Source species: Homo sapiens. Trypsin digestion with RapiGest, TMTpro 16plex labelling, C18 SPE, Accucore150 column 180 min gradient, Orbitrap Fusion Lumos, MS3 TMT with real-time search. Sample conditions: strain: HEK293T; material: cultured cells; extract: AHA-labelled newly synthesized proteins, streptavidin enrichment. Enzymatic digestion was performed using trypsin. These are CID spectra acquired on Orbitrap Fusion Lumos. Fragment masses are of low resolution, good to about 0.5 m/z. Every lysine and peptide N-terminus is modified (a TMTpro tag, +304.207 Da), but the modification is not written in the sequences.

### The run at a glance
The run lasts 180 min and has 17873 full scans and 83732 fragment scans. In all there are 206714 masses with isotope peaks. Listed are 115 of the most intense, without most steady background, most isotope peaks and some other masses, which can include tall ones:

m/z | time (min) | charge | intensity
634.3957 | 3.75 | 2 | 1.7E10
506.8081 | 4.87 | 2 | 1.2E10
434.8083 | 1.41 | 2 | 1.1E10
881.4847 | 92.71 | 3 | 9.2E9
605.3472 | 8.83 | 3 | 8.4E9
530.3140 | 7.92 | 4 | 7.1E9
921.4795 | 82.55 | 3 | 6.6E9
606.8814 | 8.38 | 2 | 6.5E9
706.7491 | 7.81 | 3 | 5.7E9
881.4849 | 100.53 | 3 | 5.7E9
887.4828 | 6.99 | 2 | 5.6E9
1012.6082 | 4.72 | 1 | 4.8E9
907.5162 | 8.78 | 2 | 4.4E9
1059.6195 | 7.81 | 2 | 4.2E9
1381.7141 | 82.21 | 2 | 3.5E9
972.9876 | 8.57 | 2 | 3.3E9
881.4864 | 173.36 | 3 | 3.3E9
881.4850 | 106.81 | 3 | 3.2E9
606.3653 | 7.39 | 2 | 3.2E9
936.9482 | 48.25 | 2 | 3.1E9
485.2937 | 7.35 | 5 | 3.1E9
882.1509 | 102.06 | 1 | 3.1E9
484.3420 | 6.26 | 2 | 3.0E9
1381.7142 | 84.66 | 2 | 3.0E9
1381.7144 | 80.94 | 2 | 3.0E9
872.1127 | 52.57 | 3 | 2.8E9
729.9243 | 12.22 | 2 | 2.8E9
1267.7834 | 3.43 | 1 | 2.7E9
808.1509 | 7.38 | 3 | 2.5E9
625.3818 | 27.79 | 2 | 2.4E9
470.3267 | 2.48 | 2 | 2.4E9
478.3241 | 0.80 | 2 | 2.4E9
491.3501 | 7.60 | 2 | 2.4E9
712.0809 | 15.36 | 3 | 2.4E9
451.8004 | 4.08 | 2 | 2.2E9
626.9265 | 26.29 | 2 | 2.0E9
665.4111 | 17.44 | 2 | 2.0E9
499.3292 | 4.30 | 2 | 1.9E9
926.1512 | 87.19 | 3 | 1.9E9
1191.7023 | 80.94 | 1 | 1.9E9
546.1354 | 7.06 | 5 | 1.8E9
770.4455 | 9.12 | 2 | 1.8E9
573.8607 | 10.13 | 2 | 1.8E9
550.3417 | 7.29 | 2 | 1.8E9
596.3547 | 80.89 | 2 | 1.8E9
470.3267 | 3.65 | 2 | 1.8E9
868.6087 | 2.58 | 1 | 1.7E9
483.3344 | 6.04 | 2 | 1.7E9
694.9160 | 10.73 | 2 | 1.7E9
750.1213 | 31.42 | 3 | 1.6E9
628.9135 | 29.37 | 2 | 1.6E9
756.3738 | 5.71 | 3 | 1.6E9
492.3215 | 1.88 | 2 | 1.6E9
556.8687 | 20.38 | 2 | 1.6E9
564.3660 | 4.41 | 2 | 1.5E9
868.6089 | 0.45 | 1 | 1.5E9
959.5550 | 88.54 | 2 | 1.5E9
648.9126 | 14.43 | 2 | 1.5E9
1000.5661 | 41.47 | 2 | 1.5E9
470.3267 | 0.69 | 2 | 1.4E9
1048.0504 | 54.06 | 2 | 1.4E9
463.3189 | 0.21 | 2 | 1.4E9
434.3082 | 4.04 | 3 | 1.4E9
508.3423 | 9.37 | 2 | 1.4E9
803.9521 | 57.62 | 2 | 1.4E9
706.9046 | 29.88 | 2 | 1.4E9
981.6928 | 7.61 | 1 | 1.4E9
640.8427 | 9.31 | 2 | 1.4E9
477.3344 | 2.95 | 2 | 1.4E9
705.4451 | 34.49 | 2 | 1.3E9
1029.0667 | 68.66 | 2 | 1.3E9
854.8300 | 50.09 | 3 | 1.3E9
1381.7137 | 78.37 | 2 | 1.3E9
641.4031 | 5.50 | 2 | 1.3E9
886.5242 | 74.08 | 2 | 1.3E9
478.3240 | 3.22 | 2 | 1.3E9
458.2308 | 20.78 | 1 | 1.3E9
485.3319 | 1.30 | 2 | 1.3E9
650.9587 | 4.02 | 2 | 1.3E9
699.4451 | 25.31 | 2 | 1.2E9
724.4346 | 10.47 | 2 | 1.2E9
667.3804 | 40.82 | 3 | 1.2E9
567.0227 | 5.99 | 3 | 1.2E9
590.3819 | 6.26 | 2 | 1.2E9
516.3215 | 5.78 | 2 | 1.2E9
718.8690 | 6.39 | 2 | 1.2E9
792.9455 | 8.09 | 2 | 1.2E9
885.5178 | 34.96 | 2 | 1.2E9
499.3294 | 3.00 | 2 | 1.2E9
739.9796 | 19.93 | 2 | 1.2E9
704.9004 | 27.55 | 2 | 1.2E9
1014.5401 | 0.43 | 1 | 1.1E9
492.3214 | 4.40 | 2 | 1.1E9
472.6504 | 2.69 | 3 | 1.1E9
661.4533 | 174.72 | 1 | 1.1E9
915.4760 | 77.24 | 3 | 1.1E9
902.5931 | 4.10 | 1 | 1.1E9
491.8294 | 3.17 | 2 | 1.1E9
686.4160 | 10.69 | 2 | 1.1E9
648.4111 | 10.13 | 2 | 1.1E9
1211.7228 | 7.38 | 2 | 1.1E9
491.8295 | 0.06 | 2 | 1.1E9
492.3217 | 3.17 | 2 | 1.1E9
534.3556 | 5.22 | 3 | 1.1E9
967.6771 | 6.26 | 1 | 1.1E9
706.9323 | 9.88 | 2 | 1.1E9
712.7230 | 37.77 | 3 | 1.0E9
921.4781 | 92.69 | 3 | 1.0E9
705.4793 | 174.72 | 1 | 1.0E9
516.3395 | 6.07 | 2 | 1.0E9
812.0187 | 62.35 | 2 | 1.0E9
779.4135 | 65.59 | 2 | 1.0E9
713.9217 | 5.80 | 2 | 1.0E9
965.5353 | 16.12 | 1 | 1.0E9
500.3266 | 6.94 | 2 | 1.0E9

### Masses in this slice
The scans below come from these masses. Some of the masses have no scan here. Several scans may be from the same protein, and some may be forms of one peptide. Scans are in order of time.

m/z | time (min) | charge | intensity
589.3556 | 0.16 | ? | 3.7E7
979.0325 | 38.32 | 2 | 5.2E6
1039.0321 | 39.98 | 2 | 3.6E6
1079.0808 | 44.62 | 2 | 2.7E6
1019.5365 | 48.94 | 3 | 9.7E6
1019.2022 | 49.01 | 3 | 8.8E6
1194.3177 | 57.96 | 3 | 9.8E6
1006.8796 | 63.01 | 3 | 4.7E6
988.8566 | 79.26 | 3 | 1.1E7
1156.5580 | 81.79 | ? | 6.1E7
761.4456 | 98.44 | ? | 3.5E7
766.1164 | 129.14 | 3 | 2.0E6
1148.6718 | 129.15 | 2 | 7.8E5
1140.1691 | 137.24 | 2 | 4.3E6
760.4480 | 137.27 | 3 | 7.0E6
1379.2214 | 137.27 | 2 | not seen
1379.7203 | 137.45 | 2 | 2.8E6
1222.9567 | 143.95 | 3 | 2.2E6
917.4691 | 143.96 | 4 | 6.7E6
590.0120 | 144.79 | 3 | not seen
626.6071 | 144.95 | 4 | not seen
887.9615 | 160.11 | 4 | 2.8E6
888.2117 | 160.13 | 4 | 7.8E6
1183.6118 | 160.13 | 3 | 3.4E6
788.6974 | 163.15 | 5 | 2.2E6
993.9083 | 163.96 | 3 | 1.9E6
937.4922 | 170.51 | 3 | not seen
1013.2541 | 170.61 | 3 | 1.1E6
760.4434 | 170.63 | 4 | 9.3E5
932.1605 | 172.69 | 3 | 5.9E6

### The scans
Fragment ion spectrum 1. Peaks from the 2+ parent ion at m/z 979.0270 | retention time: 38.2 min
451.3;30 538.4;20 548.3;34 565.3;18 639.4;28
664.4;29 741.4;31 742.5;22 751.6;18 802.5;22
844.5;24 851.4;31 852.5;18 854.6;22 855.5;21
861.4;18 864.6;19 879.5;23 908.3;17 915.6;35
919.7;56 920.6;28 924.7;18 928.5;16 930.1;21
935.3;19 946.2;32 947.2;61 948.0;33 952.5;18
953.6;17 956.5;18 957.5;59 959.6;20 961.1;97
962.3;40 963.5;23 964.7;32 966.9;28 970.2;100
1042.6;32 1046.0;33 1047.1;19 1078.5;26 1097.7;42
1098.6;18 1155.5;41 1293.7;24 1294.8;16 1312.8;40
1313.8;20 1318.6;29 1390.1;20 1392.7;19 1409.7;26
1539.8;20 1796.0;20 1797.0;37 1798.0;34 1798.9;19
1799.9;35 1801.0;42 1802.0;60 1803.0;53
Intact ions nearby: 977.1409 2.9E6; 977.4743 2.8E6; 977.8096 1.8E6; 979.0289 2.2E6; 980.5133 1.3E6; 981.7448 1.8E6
Peak identities: 451.3 -> y1, 538.4 -> y2, 639.4 -> y3, 802.5 -> y4, 915.6 -> y5, 1078.5 -> y6, 1293.7 -> y8, 1392.7 -> y9, 565.3 -> b2, 664.4 -> b3, 751.6 -> b4, 879.5 -> b5, 1042.6 -> b6, 1155.5 -> b7, 1318.6 -> b8, 861.4 -> b5-H2O, 970.2 -> prec-H2O++, 1294.8 -> y8 iso1
Possible sequences:
#1 EMVSQYLYTSK, 99%
Protein: Protein diaphanous homolog 1 (DIAPH1, O60610)

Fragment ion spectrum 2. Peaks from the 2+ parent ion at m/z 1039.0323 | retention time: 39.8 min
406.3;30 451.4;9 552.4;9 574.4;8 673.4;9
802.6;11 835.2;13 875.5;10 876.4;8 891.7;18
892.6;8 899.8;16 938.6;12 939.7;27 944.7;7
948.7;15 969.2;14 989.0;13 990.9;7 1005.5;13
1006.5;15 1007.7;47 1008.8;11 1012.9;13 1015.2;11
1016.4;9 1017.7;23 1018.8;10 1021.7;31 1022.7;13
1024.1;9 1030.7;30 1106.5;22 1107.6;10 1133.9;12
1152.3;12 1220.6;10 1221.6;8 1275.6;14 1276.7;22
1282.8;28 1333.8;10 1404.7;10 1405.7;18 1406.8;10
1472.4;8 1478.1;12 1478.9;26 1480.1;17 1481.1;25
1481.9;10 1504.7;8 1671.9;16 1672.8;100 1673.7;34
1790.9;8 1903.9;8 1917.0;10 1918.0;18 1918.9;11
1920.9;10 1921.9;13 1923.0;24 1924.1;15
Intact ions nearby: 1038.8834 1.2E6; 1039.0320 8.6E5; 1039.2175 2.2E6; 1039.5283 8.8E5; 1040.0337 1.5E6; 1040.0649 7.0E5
Peak identities: 875.5 -> y7, 1275.6 -> y11, 1404.7 -> y12, 1671.9 -> y15, 406.3 -> b1, 574.4 -> b3, 673.4 -> b4, 802.6 -> b5, 944.7 -> a7
Possible sequences:
#1 TPAVEGLTEAEEEELR, 90%
Protein: Tumor protein D54 (TPD52L2, O43399)

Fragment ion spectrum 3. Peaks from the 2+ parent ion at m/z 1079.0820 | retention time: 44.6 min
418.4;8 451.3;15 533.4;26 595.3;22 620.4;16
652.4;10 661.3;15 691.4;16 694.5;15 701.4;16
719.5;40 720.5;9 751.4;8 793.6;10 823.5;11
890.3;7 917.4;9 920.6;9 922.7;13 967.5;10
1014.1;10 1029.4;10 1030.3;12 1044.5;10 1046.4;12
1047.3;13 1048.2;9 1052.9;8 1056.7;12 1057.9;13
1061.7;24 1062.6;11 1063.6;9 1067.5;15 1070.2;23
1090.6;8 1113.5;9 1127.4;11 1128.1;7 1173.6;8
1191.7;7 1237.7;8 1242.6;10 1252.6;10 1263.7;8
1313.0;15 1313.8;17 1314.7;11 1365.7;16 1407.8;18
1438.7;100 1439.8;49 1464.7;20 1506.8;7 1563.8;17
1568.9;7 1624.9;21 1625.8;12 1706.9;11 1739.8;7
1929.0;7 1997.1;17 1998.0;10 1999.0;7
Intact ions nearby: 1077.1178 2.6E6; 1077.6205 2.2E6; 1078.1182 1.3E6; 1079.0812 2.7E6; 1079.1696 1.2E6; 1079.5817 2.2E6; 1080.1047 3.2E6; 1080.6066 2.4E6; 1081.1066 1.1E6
Peak identities: 451.3 -> y1, 1113.5 -> y6, 1242.6 -> y7, 1438.7 -> y9, 1624.9 -> y11, 1739.8 -> y12, 418.4 -> b1, 533.4 -> b2, 620.4 -> b3, 719.5 -> b4, 1044.5 -> b7, 1173.6 -> b8, 1706.9 -> b12, 967.5 -> y5-NH3, 701.4 -> b4-H2O, 691.4 -> a4, 1070.2 -> prec-H2O++, 720.5 -> b4 iso1, 1439.8 -> y9 iso1, 1625.8 -> y11 iso1
Possible sequences:
#1 LDSVPVEEQEEFK, 99%
Protein: Kinetochore protein Nuf2 (NUF2, Q9BZD4)

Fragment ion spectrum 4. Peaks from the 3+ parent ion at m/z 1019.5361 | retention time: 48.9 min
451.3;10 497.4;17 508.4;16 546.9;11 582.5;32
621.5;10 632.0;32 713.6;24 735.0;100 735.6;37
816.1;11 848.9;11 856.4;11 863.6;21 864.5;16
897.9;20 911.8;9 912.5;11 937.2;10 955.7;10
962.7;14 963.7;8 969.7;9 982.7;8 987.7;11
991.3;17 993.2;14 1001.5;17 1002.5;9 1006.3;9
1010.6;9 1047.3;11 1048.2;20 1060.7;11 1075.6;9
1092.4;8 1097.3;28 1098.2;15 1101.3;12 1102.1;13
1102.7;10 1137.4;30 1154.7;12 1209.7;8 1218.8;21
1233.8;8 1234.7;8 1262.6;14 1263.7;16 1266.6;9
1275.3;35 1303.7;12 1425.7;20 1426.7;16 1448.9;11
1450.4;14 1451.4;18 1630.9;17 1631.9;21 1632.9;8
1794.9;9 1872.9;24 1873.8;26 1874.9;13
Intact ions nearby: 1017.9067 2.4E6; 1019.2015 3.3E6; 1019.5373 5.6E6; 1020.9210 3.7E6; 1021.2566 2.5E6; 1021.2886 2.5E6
Peak identities: 451.3 -> y1, 508.4 -> y2, 621.5 -> y3, 863.6 -> y5, 962.7 -> y6, 1075.6 -> y7, 1233.8 -> y9, 1631.9 -> y13, 1794.9 -> y14, 897.9 -> y14++, 1101.3 -> y18++, 856.4 -> b5, 497.4 -> b6++, 546.9 -> b7++, 582.5 -> b8++, 1262.6 -> b9, 632.0 -> b9++, 1425.7 -> b10, 713.6 -> b10++, 912.5 -> b14++, 1048.2 -> b17++, 1154.7 -> b19++, 1218.8 -> b20++, 1275.3 -> b21++, 1303.7 -> b22++, 1209.7 -> b20-H2O++, 1234.7 -> a9, 963.7 -> y6 iso1, 1426.7 -> b10 iso1, 1632.9 -> y13 iso1
Possible sequences:
#1 YESGDHVAVYPAN[Deamidated]DSALVNQLGK, 80%
Protein: NADPH--cytochrome P450 reductase (POR, P16435), if the peptide is right

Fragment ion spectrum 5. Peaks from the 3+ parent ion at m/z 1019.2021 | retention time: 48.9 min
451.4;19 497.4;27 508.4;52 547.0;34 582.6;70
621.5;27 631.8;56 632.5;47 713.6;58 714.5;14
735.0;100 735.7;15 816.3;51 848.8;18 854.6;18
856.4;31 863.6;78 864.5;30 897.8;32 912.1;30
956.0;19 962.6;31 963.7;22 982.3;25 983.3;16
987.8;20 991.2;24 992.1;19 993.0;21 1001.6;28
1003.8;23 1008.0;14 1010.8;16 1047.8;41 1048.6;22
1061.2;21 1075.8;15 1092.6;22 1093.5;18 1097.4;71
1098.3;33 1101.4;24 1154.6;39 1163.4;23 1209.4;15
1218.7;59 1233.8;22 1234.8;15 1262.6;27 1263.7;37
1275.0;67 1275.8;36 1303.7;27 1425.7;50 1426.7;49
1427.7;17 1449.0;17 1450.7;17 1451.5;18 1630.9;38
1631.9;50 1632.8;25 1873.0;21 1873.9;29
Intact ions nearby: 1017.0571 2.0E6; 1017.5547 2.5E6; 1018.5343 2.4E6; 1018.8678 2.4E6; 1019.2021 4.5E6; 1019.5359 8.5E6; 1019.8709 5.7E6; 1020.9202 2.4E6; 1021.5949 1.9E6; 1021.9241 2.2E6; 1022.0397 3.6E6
Peak identities: 451.4 -> y1, 508.4 -> y2, 621.5 -> y3, 863.6 -> y5, 962.6 -> y6, 1075.8 -> y7, 1233.8 -> y9, 1630.9 -> y13, 816.3 -> y13++, 897.8 -> y14++, 856.4 -> b5, 497.4 -> b6++, 1092.6 -> b7, 547.0 -> b7++, 582.6 -> b8++, 1262.6 -> b9, 631.8 -> b9++, 1425.7 -> b10, 713.6 -> b10++, 854.6 -> b13++, 912.1 -> b14++, 991.2 -> b16++, 1047.8 -> b17++, 1097.4 -> b18++, 1275.0 -> b21++, 864.5 -> y5 iso1, 963.7 -> y6 iso1, 1093.5 -> b7 iso1, 1234.8 -> y9 iso1, 1426.7 -> b10 iso1
Possible sequences:
#1 YESGDHVAVYPANDSALVNQLGK, 99%
Protein: NADPH--cytochrome P450 reductase (POR, P16435)

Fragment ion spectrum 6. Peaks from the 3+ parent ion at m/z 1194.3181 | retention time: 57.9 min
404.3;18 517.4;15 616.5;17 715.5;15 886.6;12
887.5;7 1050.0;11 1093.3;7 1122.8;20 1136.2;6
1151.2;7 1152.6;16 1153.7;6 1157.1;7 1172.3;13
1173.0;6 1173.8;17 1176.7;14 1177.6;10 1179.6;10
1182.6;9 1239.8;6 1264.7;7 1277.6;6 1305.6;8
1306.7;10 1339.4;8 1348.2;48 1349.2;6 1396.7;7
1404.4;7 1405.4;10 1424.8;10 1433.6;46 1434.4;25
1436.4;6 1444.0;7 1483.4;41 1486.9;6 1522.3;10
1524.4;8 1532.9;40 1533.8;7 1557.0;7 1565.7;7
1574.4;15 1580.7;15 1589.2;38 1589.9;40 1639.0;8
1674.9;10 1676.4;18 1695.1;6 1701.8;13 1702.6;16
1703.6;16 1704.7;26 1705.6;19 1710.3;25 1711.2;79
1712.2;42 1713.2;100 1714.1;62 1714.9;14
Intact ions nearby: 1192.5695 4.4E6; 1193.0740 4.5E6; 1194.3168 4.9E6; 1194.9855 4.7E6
Peak identities: 404.3 -> y5++, 1239.8 -> y6, 1522.3 -> y22++, 1050.0 -> b16++, 1436.4 -> b20++, 1486.9 -> b21++
Possible sequences:
#1 M[Oxidation]STINEAVLFEDMIALNEKPTTGK, 35%
#2 MSTINEAVLFEDM[Oxidation]IALNEKPTTGK, 5%
Protein: G2/mitotic-specific cyclin-B3 (CCNB3, Q8WWL7), if the peptide is right

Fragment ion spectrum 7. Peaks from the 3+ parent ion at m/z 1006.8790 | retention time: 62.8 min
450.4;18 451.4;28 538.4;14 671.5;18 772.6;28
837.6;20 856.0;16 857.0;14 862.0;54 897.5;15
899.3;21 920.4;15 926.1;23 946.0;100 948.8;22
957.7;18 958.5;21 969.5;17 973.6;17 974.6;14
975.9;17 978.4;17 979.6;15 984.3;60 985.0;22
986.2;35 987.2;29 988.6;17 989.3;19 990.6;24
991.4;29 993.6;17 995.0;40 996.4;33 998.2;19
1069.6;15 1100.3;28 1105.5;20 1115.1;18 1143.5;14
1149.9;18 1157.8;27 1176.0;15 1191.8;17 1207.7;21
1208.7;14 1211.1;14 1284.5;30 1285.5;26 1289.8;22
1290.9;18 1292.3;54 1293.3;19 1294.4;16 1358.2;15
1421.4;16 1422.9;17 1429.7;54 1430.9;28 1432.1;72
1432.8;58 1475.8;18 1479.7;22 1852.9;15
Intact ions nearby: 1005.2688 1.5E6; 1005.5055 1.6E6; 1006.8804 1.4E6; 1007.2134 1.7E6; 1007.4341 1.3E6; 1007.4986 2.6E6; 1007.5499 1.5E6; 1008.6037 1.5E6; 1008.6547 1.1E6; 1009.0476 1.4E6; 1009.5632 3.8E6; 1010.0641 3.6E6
Peak identities: 451.4 -> y1, 772.6 -> y8++, 957.7 -> y11++, 990.6 -> b6, 1105.5 -> b7, 1475.8 -> b10, 948.8 -> y11-H2O++, 973.6 -> b6-NH3
Possible sequences:
#1 ESLNLEDQIESDESELKK, 90%
Protein: Kinetochore protein Nuf2 (NUF2, Q9BZD4)

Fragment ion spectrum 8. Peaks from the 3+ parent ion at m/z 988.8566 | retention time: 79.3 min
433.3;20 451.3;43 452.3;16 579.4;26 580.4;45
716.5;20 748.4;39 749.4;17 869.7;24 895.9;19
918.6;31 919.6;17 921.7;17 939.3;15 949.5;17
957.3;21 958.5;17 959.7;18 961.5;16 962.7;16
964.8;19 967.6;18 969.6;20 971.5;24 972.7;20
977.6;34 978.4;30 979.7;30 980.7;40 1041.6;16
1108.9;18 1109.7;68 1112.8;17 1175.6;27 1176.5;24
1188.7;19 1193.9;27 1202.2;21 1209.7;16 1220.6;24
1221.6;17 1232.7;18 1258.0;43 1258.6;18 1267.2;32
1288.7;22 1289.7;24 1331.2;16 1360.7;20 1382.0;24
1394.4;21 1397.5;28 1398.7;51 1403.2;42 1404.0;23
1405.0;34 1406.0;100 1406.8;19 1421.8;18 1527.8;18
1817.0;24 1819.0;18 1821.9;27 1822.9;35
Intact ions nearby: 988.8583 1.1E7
Peak identities: 451.3 -> y1, 579.4 -> y2, 716.5 -> y3, 1220.6 -> y7, 895.9 -> y12++, 433.3 -> b1, 748.4 -> b4, 918.6 -> b6, 1175.6 -> b8, 1288.7 -> b9, 1193.9 -> b18++, 1258.0 -> b19++, 961.5 -> y5-NH3, 1398.7 -> b10-H2O, 1527.8 -> b11-NH3, 452.3 -> y1 iso1, 749.4 -> b4 iso1, 919.6 -> b6 iso1, 1176.5 -> b8 iso1, 1221.6 -> y7 iso1
Possible sequences:
#1 QLSDGIQELQQSLNQDFHQK, 99%
Protein: Kinetochore protein Nuf2 (NUF2, Q9BZD4)

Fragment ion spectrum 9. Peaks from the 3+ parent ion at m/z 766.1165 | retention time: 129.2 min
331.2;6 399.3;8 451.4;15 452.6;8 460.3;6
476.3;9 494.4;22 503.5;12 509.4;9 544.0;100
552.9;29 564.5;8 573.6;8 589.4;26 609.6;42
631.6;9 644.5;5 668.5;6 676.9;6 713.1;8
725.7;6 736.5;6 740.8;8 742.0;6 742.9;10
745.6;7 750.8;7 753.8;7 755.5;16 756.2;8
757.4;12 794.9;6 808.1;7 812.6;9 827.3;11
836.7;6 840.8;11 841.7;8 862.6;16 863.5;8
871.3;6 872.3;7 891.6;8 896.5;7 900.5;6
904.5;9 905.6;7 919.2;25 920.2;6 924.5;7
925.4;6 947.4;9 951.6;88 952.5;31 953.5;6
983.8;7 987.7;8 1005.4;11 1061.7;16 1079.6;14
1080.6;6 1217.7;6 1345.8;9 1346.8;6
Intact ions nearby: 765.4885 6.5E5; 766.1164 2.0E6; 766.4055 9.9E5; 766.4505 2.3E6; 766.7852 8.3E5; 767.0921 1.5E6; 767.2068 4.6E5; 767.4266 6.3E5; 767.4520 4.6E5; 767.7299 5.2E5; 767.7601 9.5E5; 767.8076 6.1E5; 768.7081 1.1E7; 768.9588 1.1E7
Peak identities: 668.5 -> y6, 951.6 -> y9, 476.3 -> y9++, 1079.6 -> y10, 589.4 -> b3, 757.4 -> b5, 904.5 -> b6, 503.5 -> b7++, 552.9 -> b8++, 1217.7 -> b9, 609.6 -> b9++, 1345.8 -> b10, 1061.7 -> b18++, 987.7 -> b7-H2O, 713.1 -> b11-H2O++, 1005.4 -> b17++ or b7, 952.5 -> y9 iso1, 1080.6 -> y10 iso1, 1346.8 -> b10 iso1
Possible sequences:
#1 QGVPAFTVLQPEGPLAVLR, 90%
Protein: Folylpolyglutamate synthase, mitochondrial (FPGS, Q05932)

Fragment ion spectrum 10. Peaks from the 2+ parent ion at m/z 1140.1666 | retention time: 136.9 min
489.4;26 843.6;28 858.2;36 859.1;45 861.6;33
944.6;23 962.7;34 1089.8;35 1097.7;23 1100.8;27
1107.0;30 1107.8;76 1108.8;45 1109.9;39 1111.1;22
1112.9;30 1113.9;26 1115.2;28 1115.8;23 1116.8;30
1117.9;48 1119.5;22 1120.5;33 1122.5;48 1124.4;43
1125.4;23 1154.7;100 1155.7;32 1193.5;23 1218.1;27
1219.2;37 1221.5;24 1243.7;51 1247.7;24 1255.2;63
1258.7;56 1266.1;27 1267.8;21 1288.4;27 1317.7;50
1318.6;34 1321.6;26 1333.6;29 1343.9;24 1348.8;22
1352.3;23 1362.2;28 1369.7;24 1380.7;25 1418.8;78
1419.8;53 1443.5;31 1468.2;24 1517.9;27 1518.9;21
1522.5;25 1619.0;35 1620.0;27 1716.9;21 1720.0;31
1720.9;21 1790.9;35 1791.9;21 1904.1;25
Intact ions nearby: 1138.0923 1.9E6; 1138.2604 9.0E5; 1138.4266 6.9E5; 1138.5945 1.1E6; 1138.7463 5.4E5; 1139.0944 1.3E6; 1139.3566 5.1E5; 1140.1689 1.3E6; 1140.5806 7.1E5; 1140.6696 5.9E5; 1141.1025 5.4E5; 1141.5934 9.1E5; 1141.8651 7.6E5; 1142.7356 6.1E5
Peak identities: 1154.7 -> y10, 1317.7 -> y11, 1418.8 -> y12, 1517.9 -> y13, 1619.0 -> y14, 1720.0 -> y15, 1790.9 -> y16, 1904.1 -> y17, 489.4 -> b2, 861.6 -> b6, 962.7 -> b7, 843.6 -> b6-H2O, 1097.7 -> a8, 944.6 -> y8 or b7-H2O, 1155.7 -> y10 iso1, 1318.6 -> y11 iso1, 1419.8 -> y12 iso1, 1518.9 -> y13 iso1, 1620.0 -> y14 iso1, 1720.9 -> y15 iso1, 1791.9 -> y16 iso1
Possible sequences:
#1 AIATTVTYPLQTVQSILR, 99%
Protein: Peroxisomal membrane protein PMP34 (SLC25A17, O43808)

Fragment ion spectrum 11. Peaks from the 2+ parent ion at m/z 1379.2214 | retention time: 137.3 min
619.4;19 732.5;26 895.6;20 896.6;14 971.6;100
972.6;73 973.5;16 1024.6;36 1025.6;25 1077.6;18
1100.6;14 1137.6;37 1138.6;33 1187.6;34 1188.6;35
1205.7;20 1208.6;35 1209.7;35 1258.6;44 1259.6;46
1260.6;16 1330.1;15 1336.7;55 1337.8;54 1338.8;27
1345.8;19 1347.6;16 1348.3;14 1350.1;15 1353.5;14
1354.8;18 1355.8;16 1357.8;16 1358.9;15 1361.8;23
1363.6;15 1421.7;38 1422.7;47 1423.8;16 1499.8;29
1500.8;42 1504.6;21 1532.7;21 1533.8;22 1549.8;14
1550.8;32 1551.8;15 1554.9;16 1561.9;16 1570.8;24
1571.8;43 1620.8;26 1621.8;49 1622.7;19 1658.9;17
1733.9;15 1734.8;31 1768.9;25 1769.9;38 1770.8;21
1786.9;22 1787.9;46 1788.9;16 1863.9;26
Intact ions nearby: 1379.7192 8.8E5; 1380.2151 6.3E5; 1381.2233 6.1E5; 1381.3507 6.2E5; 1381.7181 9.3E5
Peak identities: 971.6 -> y8, 1100.6 -> y9, 1187.6 -> y10, 1258.6 -> y11, 1421.7 -> y12, 1549.8 -> y13, 1620.8 -> y14, 1733.9 -> y15, 619.4 -> b3, 732.5 -> b4, 895.6 -> b5, 1024.6 -> b6, 1137.6 -> b7, 1208.6 -> b8, 1336.7 -> b9, 1499.8 -> b10, 1570.8 -> b11, 1786.9 -> b13, 1532.7 -> y13-NH3, 1768.9 -> b13-H2O, 1769.9 -> b13-NH3, 896.6 -> b5 iso1, 972.6 -> y8 iso1, 1025.6 -> b6 iso1, 1138.6 -> b7 iso1, 1337.8 -> b9 iso1, 1533.8 -> y13-NH3 iso1, 1770.8 -> b13-NH3 iso1
Possible sequences:
#1 TNVLYELAQYASEPSEQELLR, 90%
Protein: NADPH--cytochrome P450 reductase (POR, P16435)

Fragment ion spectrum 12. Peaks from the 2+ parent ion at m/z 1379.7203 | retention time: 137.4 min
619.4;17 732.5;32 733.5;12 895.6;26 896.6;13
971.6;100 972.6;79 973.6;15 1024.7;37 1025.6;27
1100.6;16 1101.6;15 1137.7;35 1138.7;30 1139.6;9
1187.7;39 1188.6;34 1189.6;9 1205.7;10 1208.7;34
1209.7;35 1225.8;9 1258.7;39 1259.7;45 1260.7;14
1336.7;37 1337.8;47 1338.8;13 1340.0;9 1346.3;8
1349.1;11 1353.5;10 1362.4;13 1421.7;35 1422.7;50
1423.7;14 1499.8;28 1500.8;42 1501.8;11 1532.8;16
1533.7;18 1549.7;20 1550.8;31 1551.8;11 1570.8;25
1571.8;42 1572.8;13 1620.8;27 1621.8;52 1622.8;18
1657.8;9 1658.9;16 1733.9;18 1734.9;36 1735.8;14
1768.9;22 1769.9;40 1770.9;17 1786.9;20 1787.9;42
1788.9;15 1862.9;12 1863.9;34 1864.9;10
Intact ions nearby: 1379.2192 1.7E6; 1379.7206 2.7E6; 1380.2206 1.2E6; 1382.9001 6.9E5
Peak identities: 971.6 -> y8, 1100.6 -> y9, 1187.7 -> y10, 1258.7 -> y11, 1421.7 -> y12, 1549.7 -> y13, 1620.8 -> y14, 1733.9 -> y15, 1862.9 -> y16, 619.4 -> b3, 732.5 -> b4, 895.6 -> b5, 1024.7 -> b6, 1137.7 -> b7, 1208.7 -> b8, 1336.7 -> b9, 1499.8 -> b10, 1570.8 -> b11, 1657.8 -> b12, 1786.9 -> b13, 1532.8 -> y13-NH3, 1768.9 -> b13-H2O, 733.5 -> b4 iso1, 896.6 -> b5 iso1, 972.6 -> y8 iso1, 1025.6 -> b6 iso1, 1138.7 -> b7 iso1, 1188.6 -> y10 iso1, 1533.7 -> y13-NH3 iso1
Possible sequences:
#1 TNVLYELAQYASEPSEQELLR at M+1, 90%
#2 TNVLYELAQ[Deamidated]YASEPSEQELLR, 5%
Protein: NADPH--cytochrome P450 reductase (POR, P16435)

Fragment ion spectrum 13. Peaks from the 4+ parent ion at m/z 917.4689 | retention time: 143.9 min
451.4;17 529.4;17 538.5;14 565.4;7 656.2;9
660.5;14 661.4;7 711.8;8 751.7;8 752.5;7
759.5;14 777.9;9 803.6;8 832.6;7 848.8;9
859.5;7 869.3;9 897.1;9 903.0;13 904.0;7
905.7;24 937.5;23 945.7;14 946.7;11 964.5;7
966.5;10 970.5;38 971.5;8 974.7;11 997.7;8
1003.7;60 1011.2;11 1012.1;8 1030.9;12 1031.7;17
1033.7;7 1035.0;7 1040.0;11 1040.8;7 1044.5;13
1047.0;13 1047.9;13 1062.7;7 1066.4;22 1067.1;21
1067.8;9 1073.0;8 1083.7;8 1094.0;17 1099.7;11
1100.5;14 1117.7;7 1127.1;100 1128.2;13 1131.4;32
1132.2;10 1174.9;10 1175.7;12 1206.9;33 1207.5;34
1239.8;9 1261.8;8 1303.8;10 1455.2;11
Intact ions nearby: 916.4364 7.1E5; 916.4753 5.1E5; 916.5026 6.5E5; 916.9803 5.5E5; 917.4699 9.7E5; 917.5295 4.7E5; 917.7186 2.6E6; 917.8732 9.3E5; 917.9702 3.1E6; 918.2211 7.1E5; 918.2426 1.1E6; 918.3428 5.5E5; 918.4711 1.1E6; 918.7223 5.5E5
Peak identities: 529.4 -> y5, 660.5 -> y6, 759.5 -> y7, 1062.7 -> y10, 656.2 -> b6++, 777.9 -> b8++, 859.5 -> b9++, 974.7 -> b11++, 1131.4 -> b14++, 1174.9 -> b15++, 1455.2 -> b20++, 661.4 -> y6 iso1
Possible sequences:
#1 MLSELKDEYDDLAESEQFGVVMGTVPR, 99%
Protein: Protein diaphanous homolog 1 (DIAPH1, O60610)

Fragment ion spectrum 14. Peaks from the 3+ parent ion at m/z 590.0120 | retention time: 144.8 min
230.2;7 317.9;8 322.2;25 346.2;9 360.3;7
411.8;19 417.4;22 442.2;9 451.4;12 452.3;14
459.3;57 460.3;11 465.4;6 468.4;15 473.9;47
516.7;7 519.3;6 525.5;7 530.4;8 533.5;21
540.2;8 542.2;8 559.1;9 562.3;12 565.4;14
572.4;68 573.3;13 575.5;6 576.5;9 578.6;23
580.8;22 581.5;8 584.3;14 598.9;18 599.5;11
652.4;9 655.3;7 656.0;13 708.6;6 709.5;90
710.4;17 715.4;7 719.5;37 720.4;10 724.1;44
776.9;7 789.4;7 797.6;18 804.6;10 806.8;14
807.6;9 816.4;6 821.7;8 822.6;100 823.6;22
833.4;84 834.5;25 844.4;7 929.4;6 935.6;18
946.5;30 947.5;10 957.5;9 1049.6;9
Peak identities: 322.2 -> y2, 459.3 -> y3, 230.2 -> y3++, 572.4 -> y4, 719.5 -> y5, 360.3 -> y5++, 833.4 -> y6, 417.4 -> y6++, 946.5 -> y7, 473.9 -> y7++, 530.4 -> y8++, 559.1 -> y9++, 452.3 -> b1, 565.4 -> b2, 652.4 -> b3, 709.5 -> b4, 822.6 -> b5, 935.6 -> b6, 468.4 -> b6++, 1049.6 -> b7, 525.5 -> b7++, 598.9 -> b8++, 724.1 -> b10++, 797.6 -> b11++, 442.2 -> y3-NH3, 816.4 -> y6-NH3, 929.4 -> y7-NH3, 584.3 -> prec-H2O+++, 460.3 -> y3 iso1, 573.3 -> y4 iso1, 710.4 -> b4 iso1, 720.4 -> y5 iso1, 823.6 -> b5 iso1, 834.5 -> y6 iso1, 947.5 -> y7 iso1
Possible sequences:
#1 FLSGIINFIHFR, 99%
Protein: Kinetochore protein Nuf2 (NUF2, Q9BZD4)

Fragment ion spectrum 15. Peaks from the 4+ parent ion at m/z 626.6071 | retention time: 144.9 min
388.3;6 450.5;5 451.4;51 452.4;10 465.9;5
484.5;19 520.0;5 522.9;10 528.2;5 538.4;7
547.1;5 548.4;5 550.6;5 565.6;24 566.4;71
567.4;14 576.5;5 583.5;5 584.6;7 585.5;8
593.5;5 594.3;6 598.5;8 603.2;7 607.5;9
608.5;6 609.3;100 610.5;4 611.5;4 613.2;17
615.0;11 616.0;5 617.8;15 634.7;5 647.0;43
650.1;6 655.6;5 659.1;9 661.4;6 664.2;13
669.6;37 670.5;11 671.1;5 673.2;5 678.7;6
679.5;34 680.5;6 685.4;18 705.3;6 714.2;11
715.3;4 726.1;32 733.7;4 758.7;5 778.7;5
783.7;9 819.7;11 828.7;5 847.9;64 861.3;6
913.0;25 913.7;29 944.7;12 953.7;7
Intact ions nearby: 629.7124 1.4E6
Peak identities: 451.4 -> y1, 566.4 -> y2, 679.5 -> y3, 613.2 -> b8++, 669.6 -> b9++, 726.1 -> b10++, 783.7 -> b11++, 847.9 -> b12++, 913.0 -> b13++, 548.4 -> y2-H2O, 452.4 -> y1 iso1, 567.4 -> y2 iso1, 680.5 -> y3 iso1
Possible sequences:
#1 HLQIEIEGLIDQMIDK, 99%
Protein: Protein diaphanous homolog 1 (DIAPH1, O60610)

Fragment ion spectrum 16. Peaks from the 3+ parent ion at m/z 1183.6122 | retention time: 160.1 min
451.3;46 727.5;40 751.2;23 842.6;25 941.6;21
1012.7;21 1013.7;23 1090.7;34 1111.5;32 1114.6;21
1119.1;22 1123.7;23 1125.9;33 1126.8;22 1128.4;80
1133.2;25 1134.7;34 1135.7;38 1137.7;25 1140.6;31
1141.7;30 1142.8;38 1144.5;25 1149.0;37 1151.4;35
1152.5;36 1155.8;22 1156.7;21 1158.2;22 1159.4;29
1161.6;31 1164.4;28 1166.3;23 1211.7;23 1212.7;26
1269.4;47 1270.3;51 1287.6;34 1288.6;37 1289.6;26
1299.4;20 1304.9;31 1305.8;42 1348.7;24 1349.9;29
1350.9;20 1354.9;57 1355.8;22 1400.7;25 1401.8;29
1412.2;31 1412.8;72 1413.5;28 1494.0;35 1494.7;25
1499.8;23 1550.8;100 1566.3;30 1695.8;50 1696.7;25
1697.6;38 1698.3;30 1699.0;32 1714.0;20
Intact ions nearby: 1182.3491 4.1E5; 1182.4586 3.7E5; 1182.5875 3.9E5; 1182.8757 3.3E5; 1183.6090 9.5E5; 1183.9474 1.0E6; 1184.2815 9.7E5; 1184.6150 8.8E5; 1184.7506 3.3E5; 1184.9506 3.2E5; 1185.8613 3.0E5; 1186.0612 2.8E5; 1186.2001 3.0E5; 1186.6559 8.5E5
Peak identities: 451.3 -> y1, 727.5 -> y3, 842.6 -> y4, 941.6 -> y5, 1012.7 -> y6, 1140.6 -> y7, 1211.7 -> y8, 1348.7 -> y9, 1287.6 -> b8, 1400.7 -> b9, 1499.8 -> b10, 1269.4 -> b20++, 1304.9 -> b21++, 1412.2 -> b23++, 1123.7 -> y7-NH3
Possible sequences:
#1 DVQNTFYDIVAELGAMEHAQAVDYIK, 90%
Protein: NADPH--cytochrome P450 reductase (POR, P16435)

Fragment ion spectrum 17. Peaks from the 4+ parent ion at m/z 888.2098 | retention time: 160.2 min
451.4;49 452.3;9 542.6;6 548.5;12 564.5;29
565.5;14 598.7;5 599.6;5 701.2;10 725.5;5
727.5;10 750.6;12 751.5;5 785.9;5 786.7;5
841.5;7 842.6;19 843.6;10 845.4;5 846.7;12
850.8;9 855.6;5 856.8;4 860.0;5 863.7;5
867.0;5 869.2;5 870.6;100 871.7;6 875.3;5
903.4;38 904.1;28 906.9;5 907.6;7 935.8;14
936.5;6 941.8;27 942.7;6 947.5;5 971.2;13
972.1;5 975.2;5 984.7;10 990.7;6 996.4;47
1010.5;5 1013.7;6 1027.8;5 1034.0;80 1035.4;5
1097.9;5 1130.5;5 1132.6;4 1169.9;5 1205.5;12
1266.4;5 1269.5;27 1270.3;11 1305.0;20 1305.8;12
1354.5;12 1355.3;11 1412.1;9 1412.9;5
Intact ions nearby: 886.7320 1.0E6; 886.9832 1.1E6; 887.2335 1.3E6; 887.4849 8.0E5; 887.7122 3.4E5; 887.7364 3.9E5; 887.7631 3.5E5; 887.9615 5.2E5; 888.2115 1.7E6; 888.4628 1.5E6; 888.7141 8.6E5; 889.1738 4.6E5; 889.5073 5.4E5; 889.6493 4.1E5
Peak identities: 451.4 -> y1, 564.5 -> y2, 727.5 -> y3, 842.6 -> y4, 941.8 -> y5, 869.2 -> y13++, 863.7 -> b5, 1010.5 -> b6, 907.6 -> b13++, 1205.5 -> b19++, 1269.5 -> b20++, 1305.0 -> b21++, 1354.5 -> b22++, 1412.1 -> b23++, 845.4 -> b5-H2O, 452.3 -> y1 iso1, 565.5 -> y2 iso1, 843.6 -> y4 iso1, 942.7 -> y5 iso1
Possible sequences:
#1 DVQN[Deamidated]TFYDIVAELGAMEHAQAVDYIK, 50%
#2 DVQ[Deamidated]NTFYDIVAELGAMEHAQAVDYIK, 35%
Protein: NADPH--cytochrome P450 reductase (POR, P16435), if the peptide is right

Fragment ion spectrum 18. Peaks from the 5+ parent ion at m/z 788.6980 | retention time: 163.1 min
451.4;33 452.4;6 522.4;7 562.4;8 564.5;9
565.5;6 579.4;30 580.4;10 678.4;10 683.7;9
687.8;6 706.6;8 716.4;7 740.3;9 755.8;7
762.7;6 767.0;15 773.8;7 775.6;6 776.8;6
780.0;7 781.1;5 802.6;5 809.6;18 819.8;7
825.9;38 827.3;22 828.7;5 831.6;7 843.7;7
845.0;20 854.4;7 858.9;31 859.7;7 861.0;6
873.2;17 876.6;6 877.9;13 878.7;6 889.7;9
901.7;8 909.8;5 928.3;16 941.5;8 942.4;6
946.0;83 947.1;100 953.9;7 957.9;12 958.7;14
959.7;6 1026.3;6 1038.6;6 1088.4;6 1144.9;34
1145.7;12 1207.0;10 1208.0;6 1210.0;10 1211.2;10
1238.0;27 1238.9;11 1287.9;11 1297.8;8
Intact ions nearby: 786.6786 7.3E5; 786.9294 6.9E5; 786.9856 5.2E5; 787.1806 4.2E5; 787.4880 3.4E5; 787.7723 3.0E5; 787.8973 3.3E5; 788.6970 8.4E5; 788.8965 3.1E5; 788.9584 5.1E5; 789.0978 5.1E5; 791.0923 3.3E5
Peak identities: no assignments
Possible sequences: unidentified

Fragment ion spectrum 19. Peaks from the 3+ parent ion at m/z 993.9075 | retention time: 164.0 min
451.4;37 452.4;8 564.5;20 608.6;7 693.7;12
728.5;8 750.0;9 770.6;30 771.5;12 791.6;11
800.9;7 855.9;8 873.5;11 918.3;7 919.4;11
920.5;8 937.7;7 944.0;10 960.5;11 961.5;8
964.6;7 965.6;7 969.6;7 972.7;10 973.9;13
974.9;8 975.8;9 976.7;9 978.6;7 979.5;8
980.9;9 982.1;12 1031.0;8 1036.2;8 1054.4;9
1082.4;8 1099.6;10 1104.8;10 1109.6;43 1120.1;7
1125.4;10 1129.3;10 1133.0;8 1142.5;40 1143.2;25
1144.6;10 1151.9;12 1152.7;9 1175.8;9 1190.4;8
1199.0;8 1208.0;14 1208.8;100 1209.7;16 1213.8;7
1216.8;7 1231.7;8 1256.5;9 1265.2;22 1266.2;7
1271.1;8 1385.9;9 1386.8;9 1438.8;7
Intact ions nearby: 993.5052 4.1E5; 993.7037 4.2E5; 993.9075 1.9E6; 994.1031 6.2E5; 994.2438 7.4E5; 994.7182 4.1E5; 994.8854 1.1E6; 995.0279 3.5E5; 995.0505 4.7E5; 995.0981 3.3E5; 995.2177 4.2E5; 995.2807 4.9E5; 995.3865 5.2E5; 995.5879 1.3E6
Peak identities: 451.4 -> y1, 564.5 -> y2, 791.6 -> y4, 919.4 -> y5, 1054.4 -> y16++, 1231.7 -> y19++, 873.5 -> b5, 972.7 -> b6, 1216.8 -> b8, 1386.8 -> b10, 1208.8 -> b19++, 1265.2 -> b20++, 1109.6 -> y17-H2O++, 965.6 -> b15-H2O++, 1143.2 -> b18-H2O++, 1256.5 -> b20-H2O++, 452.4 -> y1 iso1, 920.5 -> y5 iso1
Possible sequences:
#1 NVILEVN[Deamidated]EAVLTESMIQNLIK, 30%
#2 NVILEVNEAVLTESMIQ[Deamidated]NLIK, 30%
#3 NVILEVNEAVLTESMIQNLIK at M+1, 15%
#4 N[Deamidated]VILEVNEAVLTESMIQNLIK, 5%
Protein: Protein diaphanous homolog 1 (DIAPH1, O60610), if the peptide is right

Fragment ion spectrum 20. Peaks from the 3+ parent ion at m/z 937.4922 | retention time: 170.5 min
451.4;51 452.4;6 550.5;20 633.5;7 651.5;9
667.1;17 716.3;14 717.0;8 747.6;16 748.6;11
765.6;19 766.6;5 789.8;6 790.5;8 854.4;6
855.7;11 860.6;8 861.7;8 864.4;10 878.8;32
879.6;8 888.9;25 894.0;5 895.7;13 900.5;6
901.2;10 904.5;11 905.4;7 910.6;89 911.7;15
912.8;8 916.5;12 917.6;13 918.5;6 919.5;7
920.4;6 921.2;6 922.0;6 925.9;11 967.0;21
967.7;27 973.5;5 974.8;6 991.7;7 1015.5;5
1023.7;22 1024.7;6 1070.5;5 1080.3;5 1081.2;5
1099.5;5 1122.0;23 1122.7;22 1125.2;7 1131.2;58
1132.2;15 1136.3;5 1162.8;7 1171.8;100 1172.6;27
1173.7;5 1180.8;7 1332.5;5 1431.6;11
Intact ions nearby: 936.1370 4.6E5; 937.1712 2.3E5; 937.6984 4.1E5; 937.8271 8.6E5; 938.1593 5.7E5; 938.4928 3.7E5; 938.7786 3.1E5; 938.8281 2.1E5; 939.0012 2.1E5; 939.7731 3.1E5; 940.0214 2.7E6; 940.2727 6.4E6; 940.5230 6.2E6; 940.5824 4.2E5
Peak identities: 451.4 -> y1, 550.5 -> y2, 651.5 -> y3, 765.6 -> y4, 878.8 -> y5, 991.7 -> y6, 1332.5 -> b8, 667.1 -> b8++, 1431.6 -> b9, 716.3 -> b9++, 789.8 -> b10++, 910.6 -> b12++, 967.0 -> b13++, 1023.7 -> b14++, 1131.2 -> b16++, 633.5 -> y3-H2O, 747.6 -> y4-H2O, 860.6 -> y5-H2O, 974.8 -> y6-NH3, 1122.0 -> b16-H2O++, 1171.8 -> b17-H2O++, 861.7 -> y12++ or y5-NH3, 766.6 -> y4 iso1, 879.6 -> y5 iso1
Possible sequences:
#1 M[Oxidation]EMDDFNEVFQILLNTVK, 65%
#2 MEM[Oxidation]DDFNEVFQILLNTVK, 30%
Protein: Protein diaphanous homolog 1 (DIAPH1, O60610)

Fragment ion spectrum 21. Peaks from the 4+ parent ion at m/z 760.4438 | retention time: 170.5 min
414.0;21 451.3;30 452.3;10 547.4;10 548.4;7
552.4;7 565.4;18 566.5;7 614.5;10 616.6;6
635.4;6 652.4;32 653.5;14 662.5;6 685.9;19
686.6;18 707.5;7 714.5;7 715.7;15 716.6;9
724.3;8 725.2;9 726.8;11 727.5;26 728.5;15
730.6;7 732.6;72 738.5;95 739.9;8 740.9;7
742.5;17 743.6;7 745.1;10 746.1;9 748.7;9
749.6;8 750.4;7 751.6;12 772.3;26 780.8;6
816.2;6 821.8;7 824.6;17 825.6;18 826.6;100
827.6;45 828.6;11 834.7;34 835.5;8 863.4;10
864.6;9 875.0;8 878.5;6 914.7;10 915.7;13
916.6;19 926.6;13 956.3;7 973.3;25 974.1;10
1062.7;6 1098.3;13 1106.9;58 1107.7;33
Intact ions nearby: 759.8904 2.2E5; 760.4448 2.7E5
Peak identities: 451.3 -> y1, 565.4 -> y2, 652.4 -> y3, 834.7 -> y12++, 973.3 -> y14++, 1106.9 -> y17++, 727.5 -> b4, 826.6 -> b5, 635.4 -> y3-NH3, 547.4 -> y2-H2O or b8++, 614.5 -> b3 or y8++, 452.3 -> y1 iso1, 566.5 -> y2 iso1, 653.5 -> y3 iso1, 728.5 -> b4 iso1, 827.6 -> b5 iso1
Possible sequences:
#1 VPLLVPGLNYPLETFVESLSNK at M+1, 85%
Protein: BBSome complex member BBS1 (BBS1, Q8NFJ9)

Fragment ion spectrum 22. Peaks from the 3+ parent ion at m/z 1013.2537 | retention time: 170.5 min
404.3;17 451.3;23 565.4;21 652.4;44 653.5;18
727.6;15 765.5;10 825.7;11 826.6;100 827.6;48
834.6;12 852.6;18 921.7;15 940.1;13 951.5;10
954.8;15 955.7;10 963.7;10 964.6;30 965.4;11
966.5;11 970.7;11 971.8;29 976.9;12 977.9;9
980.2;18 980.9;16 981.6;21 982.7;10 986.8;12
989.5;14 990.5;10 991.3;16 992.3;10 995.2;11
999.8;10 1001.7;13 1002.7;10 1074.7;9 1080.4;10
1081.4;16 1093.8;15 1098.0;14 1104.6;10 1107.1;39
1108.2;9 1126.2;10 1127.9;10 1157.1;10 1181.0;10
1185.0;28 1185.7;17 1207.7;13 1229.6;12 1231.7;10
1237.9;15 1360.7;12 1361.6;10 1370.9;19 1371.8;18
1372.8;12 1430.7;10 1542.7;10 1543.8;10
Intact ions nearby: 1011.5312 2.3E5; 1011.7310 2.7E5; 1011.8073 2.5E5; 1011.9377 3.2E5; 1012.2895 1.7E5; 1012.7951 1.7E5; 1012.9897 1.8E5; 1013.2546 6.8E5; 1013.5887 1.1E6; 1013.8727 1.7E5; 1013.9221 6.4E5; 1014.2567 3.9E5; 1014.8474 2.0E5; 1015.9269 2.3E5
Peak identities: 451.3 -> y1, 565.4 -> y2, 652.4 -> y3, 765.5 -> y4, 852.6 -> y5, 981.6 -> y6, 1107.1 -> y17++, 404.3 -> b1, 727.6 -> b4, 826.6 -> b5, 1370.9 -> b10, 970.7 -> b15-H2O++, 834.6 -> y12++ or y5-H2O, 964.6 -> y6-NH3 or y14-NH3++, 1093.8 -> b8 or b17++, 653.5 -> y3 iso1, 827.6 -> b5 iso1, 982.7 -> y6 iso1, 1371.8 -> b10 iso1
Possible sequences:
#1 VPLLVPGLNYPLETFVESLSNK, 99%
Protein: BBSome complex member BBS1 (BBS1, Q8NFJ9)

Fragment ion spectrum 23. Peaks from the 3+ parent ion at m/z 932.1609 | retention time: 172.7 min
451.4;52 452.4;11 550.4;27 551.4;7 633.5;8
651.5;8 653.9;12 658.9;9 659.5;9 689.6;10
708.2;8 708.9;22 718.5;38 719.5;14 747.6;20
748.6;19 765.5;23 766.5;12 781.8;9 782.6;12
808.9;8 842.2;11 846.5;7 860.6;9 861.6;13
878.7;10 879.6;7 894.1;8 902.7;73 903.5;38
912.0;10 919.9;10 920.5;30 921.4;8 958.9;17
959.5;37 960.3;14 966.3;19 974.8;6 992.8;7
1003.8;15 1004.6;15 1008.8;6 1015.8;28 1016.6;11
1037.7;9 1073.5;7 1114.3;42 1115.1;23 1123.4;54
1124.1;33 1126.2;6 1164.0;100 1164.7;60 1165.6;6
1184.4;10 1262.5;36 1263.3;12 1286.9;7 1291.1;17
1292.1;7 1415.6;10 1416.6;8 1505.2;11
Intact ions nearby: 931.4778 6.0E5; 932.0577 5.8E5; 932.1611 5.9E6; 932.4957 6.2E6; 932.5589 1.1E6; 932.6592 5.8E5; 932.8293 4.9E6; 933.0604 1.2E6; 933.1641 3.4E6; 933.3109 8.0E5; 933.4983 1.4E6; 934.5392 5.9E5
Peak identities: 451.4 -> y1, 550.4 -> y2, 651.5 -> y3, 765.5 -> y4, 878.7 -> y5, 992.8 -> y14++, 1073.5 -> b6, 1415.6 -> b9, 708.2 -> b9++, 781.8 -> b10++, 902.7 -> b12++, 958.9 -> b13++, 1015.8 -> b14++, 1123.4 -> b16++, 633.5 -> y3-H2O, 747.6 -> y4-H2O, 860.6 -> y5-H2O, 974.8 -> y6-NH3, 1114.3 -> b16-H2O++, 1164.0 -> b17-H2O++, 861.6 -> y12++ or y5-NH3, 452.4 -> y1 iso1, 551.4 -> y2 iso1, 766.5 -> y4 iso1, 879.6 -> y5 iso1, 1416.6 -> b9 iso1
Possible sequences:
#1 MEMDDFNEVFQILLNTVK, 99%
Protein: Protein diaphanous homolog 1 (DIAPH1, O60610)

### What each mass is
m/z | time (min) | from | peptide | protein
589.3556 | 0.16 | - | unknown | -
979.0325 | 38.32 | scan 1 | EMVSQYLYTSK | DIAPH1
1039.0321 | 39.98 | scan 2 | TPAVEGLTEAEEEELR | TPD52L2
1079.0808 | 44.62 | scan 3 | LDSVPVEEQEEFK | NUF2
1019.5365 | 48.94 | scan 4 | YESGDHVAVYPAN[Deamidated]DSALVNQLGK (uncertain) | POR, if the peptide is right
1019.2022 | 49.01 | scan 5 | YESGDHVAVYPANDSALVNQLGK | POR
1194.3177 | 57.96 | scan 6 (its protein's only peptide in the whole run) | M[Oxidation]STINEAVLFEDMIALNEKPTTGK (only a guess) | CCNB3, if the peptide is right (rests on one peptide)
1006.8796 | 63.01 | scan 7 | ESLNLEDQIESDESELKK | NUF2
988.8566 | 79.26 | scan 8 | QLSDGIQELQQSLNQDFHQK | NUF2
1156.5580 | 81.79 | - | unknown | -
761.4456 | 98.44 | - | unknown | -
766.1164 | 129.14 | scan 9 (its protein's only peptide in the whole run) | QGVPAFTVLQPEGPLAVLR | FPGS (rests on one peptide)
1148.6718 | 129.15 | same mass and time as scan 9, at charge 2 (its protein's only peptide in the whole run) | QGVPAFTVLQPEGPLAVLR | FPGS (rests on one peptide)
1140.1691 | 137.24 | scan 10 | AIATTVTYPLQTVQSILR | SLC25A17
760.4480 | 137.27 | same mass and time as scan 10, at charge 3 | AIATTVTYPLQTVQSILR | SLC25A17
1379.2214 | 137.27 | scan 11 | TNVLYELAQYASEPSEQELLR | POR
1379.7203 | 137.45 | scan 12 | TNVLYELAQYASEPSEQELLR at M+1 | POR
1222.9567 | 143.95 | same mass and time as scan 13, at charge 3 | MLSELKDEYDDLAESEQFGVVMGTVPR | DIAPH1
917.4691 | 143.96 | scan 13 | MLSELKDEYDDLAESEQFGVVMGTVPR | DIAPH1
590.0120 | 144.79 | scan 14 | FLSGIINFIHFR | NUF2
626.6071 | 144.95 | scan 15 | HLQIEIEGLIDQMIDK | DIAPH1
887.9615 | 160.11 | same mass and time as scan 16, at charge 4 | DVQNTFYDIVAELGAMEHAQAVDYIK | POR
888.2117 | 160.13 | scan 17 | DVQN[Deamidated]TFYDIVAELGAMEHAQAVDYIK (only a guess) | POR, if the peptide is right
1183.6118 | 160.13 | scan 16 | DVQNTFYDIVAELGAMEHAQAVDYIK | POR
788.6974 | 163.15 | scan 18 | unknown | -
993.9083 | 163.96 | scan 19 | NVILEVN[Deamidated]EAVLTESMIQNLIK (only a guess) | DIAPH1, if the peptide is right
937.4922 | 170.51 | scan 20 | M[Oxidation]EMDDFNEVFQILLNTVK (site uncertain) | DIAPH1
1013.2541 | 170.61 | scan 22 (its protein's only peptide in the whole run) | VPLLVPGLNYPLETFVESLSNK | BBS1 (rests on one peptide)
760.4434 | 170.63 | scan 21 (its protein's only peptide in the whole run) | VPLLVPGLNYPLETFVESLSNK at M+1 | BBS1 (rests on one peptide)
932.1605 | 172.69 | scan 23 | MEMDDFNEVFQILLNTVK | DIAPH1

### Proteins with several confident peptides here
- Scans 1, 13, 15, 20 and 23: 4 peptides of Protein diaphanous homolog 1 (DIAPH1, O60610). These scans cover residues 123-133, 385-402, 456-471 and 906-932 of its 1272 residues. Scan 19 may belong here too.
- Scans 3, 7, 8 and 14: 4 peptides of Kinetochore protein Nuf2 (NUF2, Q9BZD4). These scans cover residues 120-131, 169-201 and 316-333 of its 464 residues.
- Scans 5, 11, 12 and 16: 3 peptides of NADPH--cytochrome P450 reductase (POR, P16435). These scans cover residues 314-336, 383-403 and 638-663 of its 677 residues. Scans 4 and 17 may belong here too.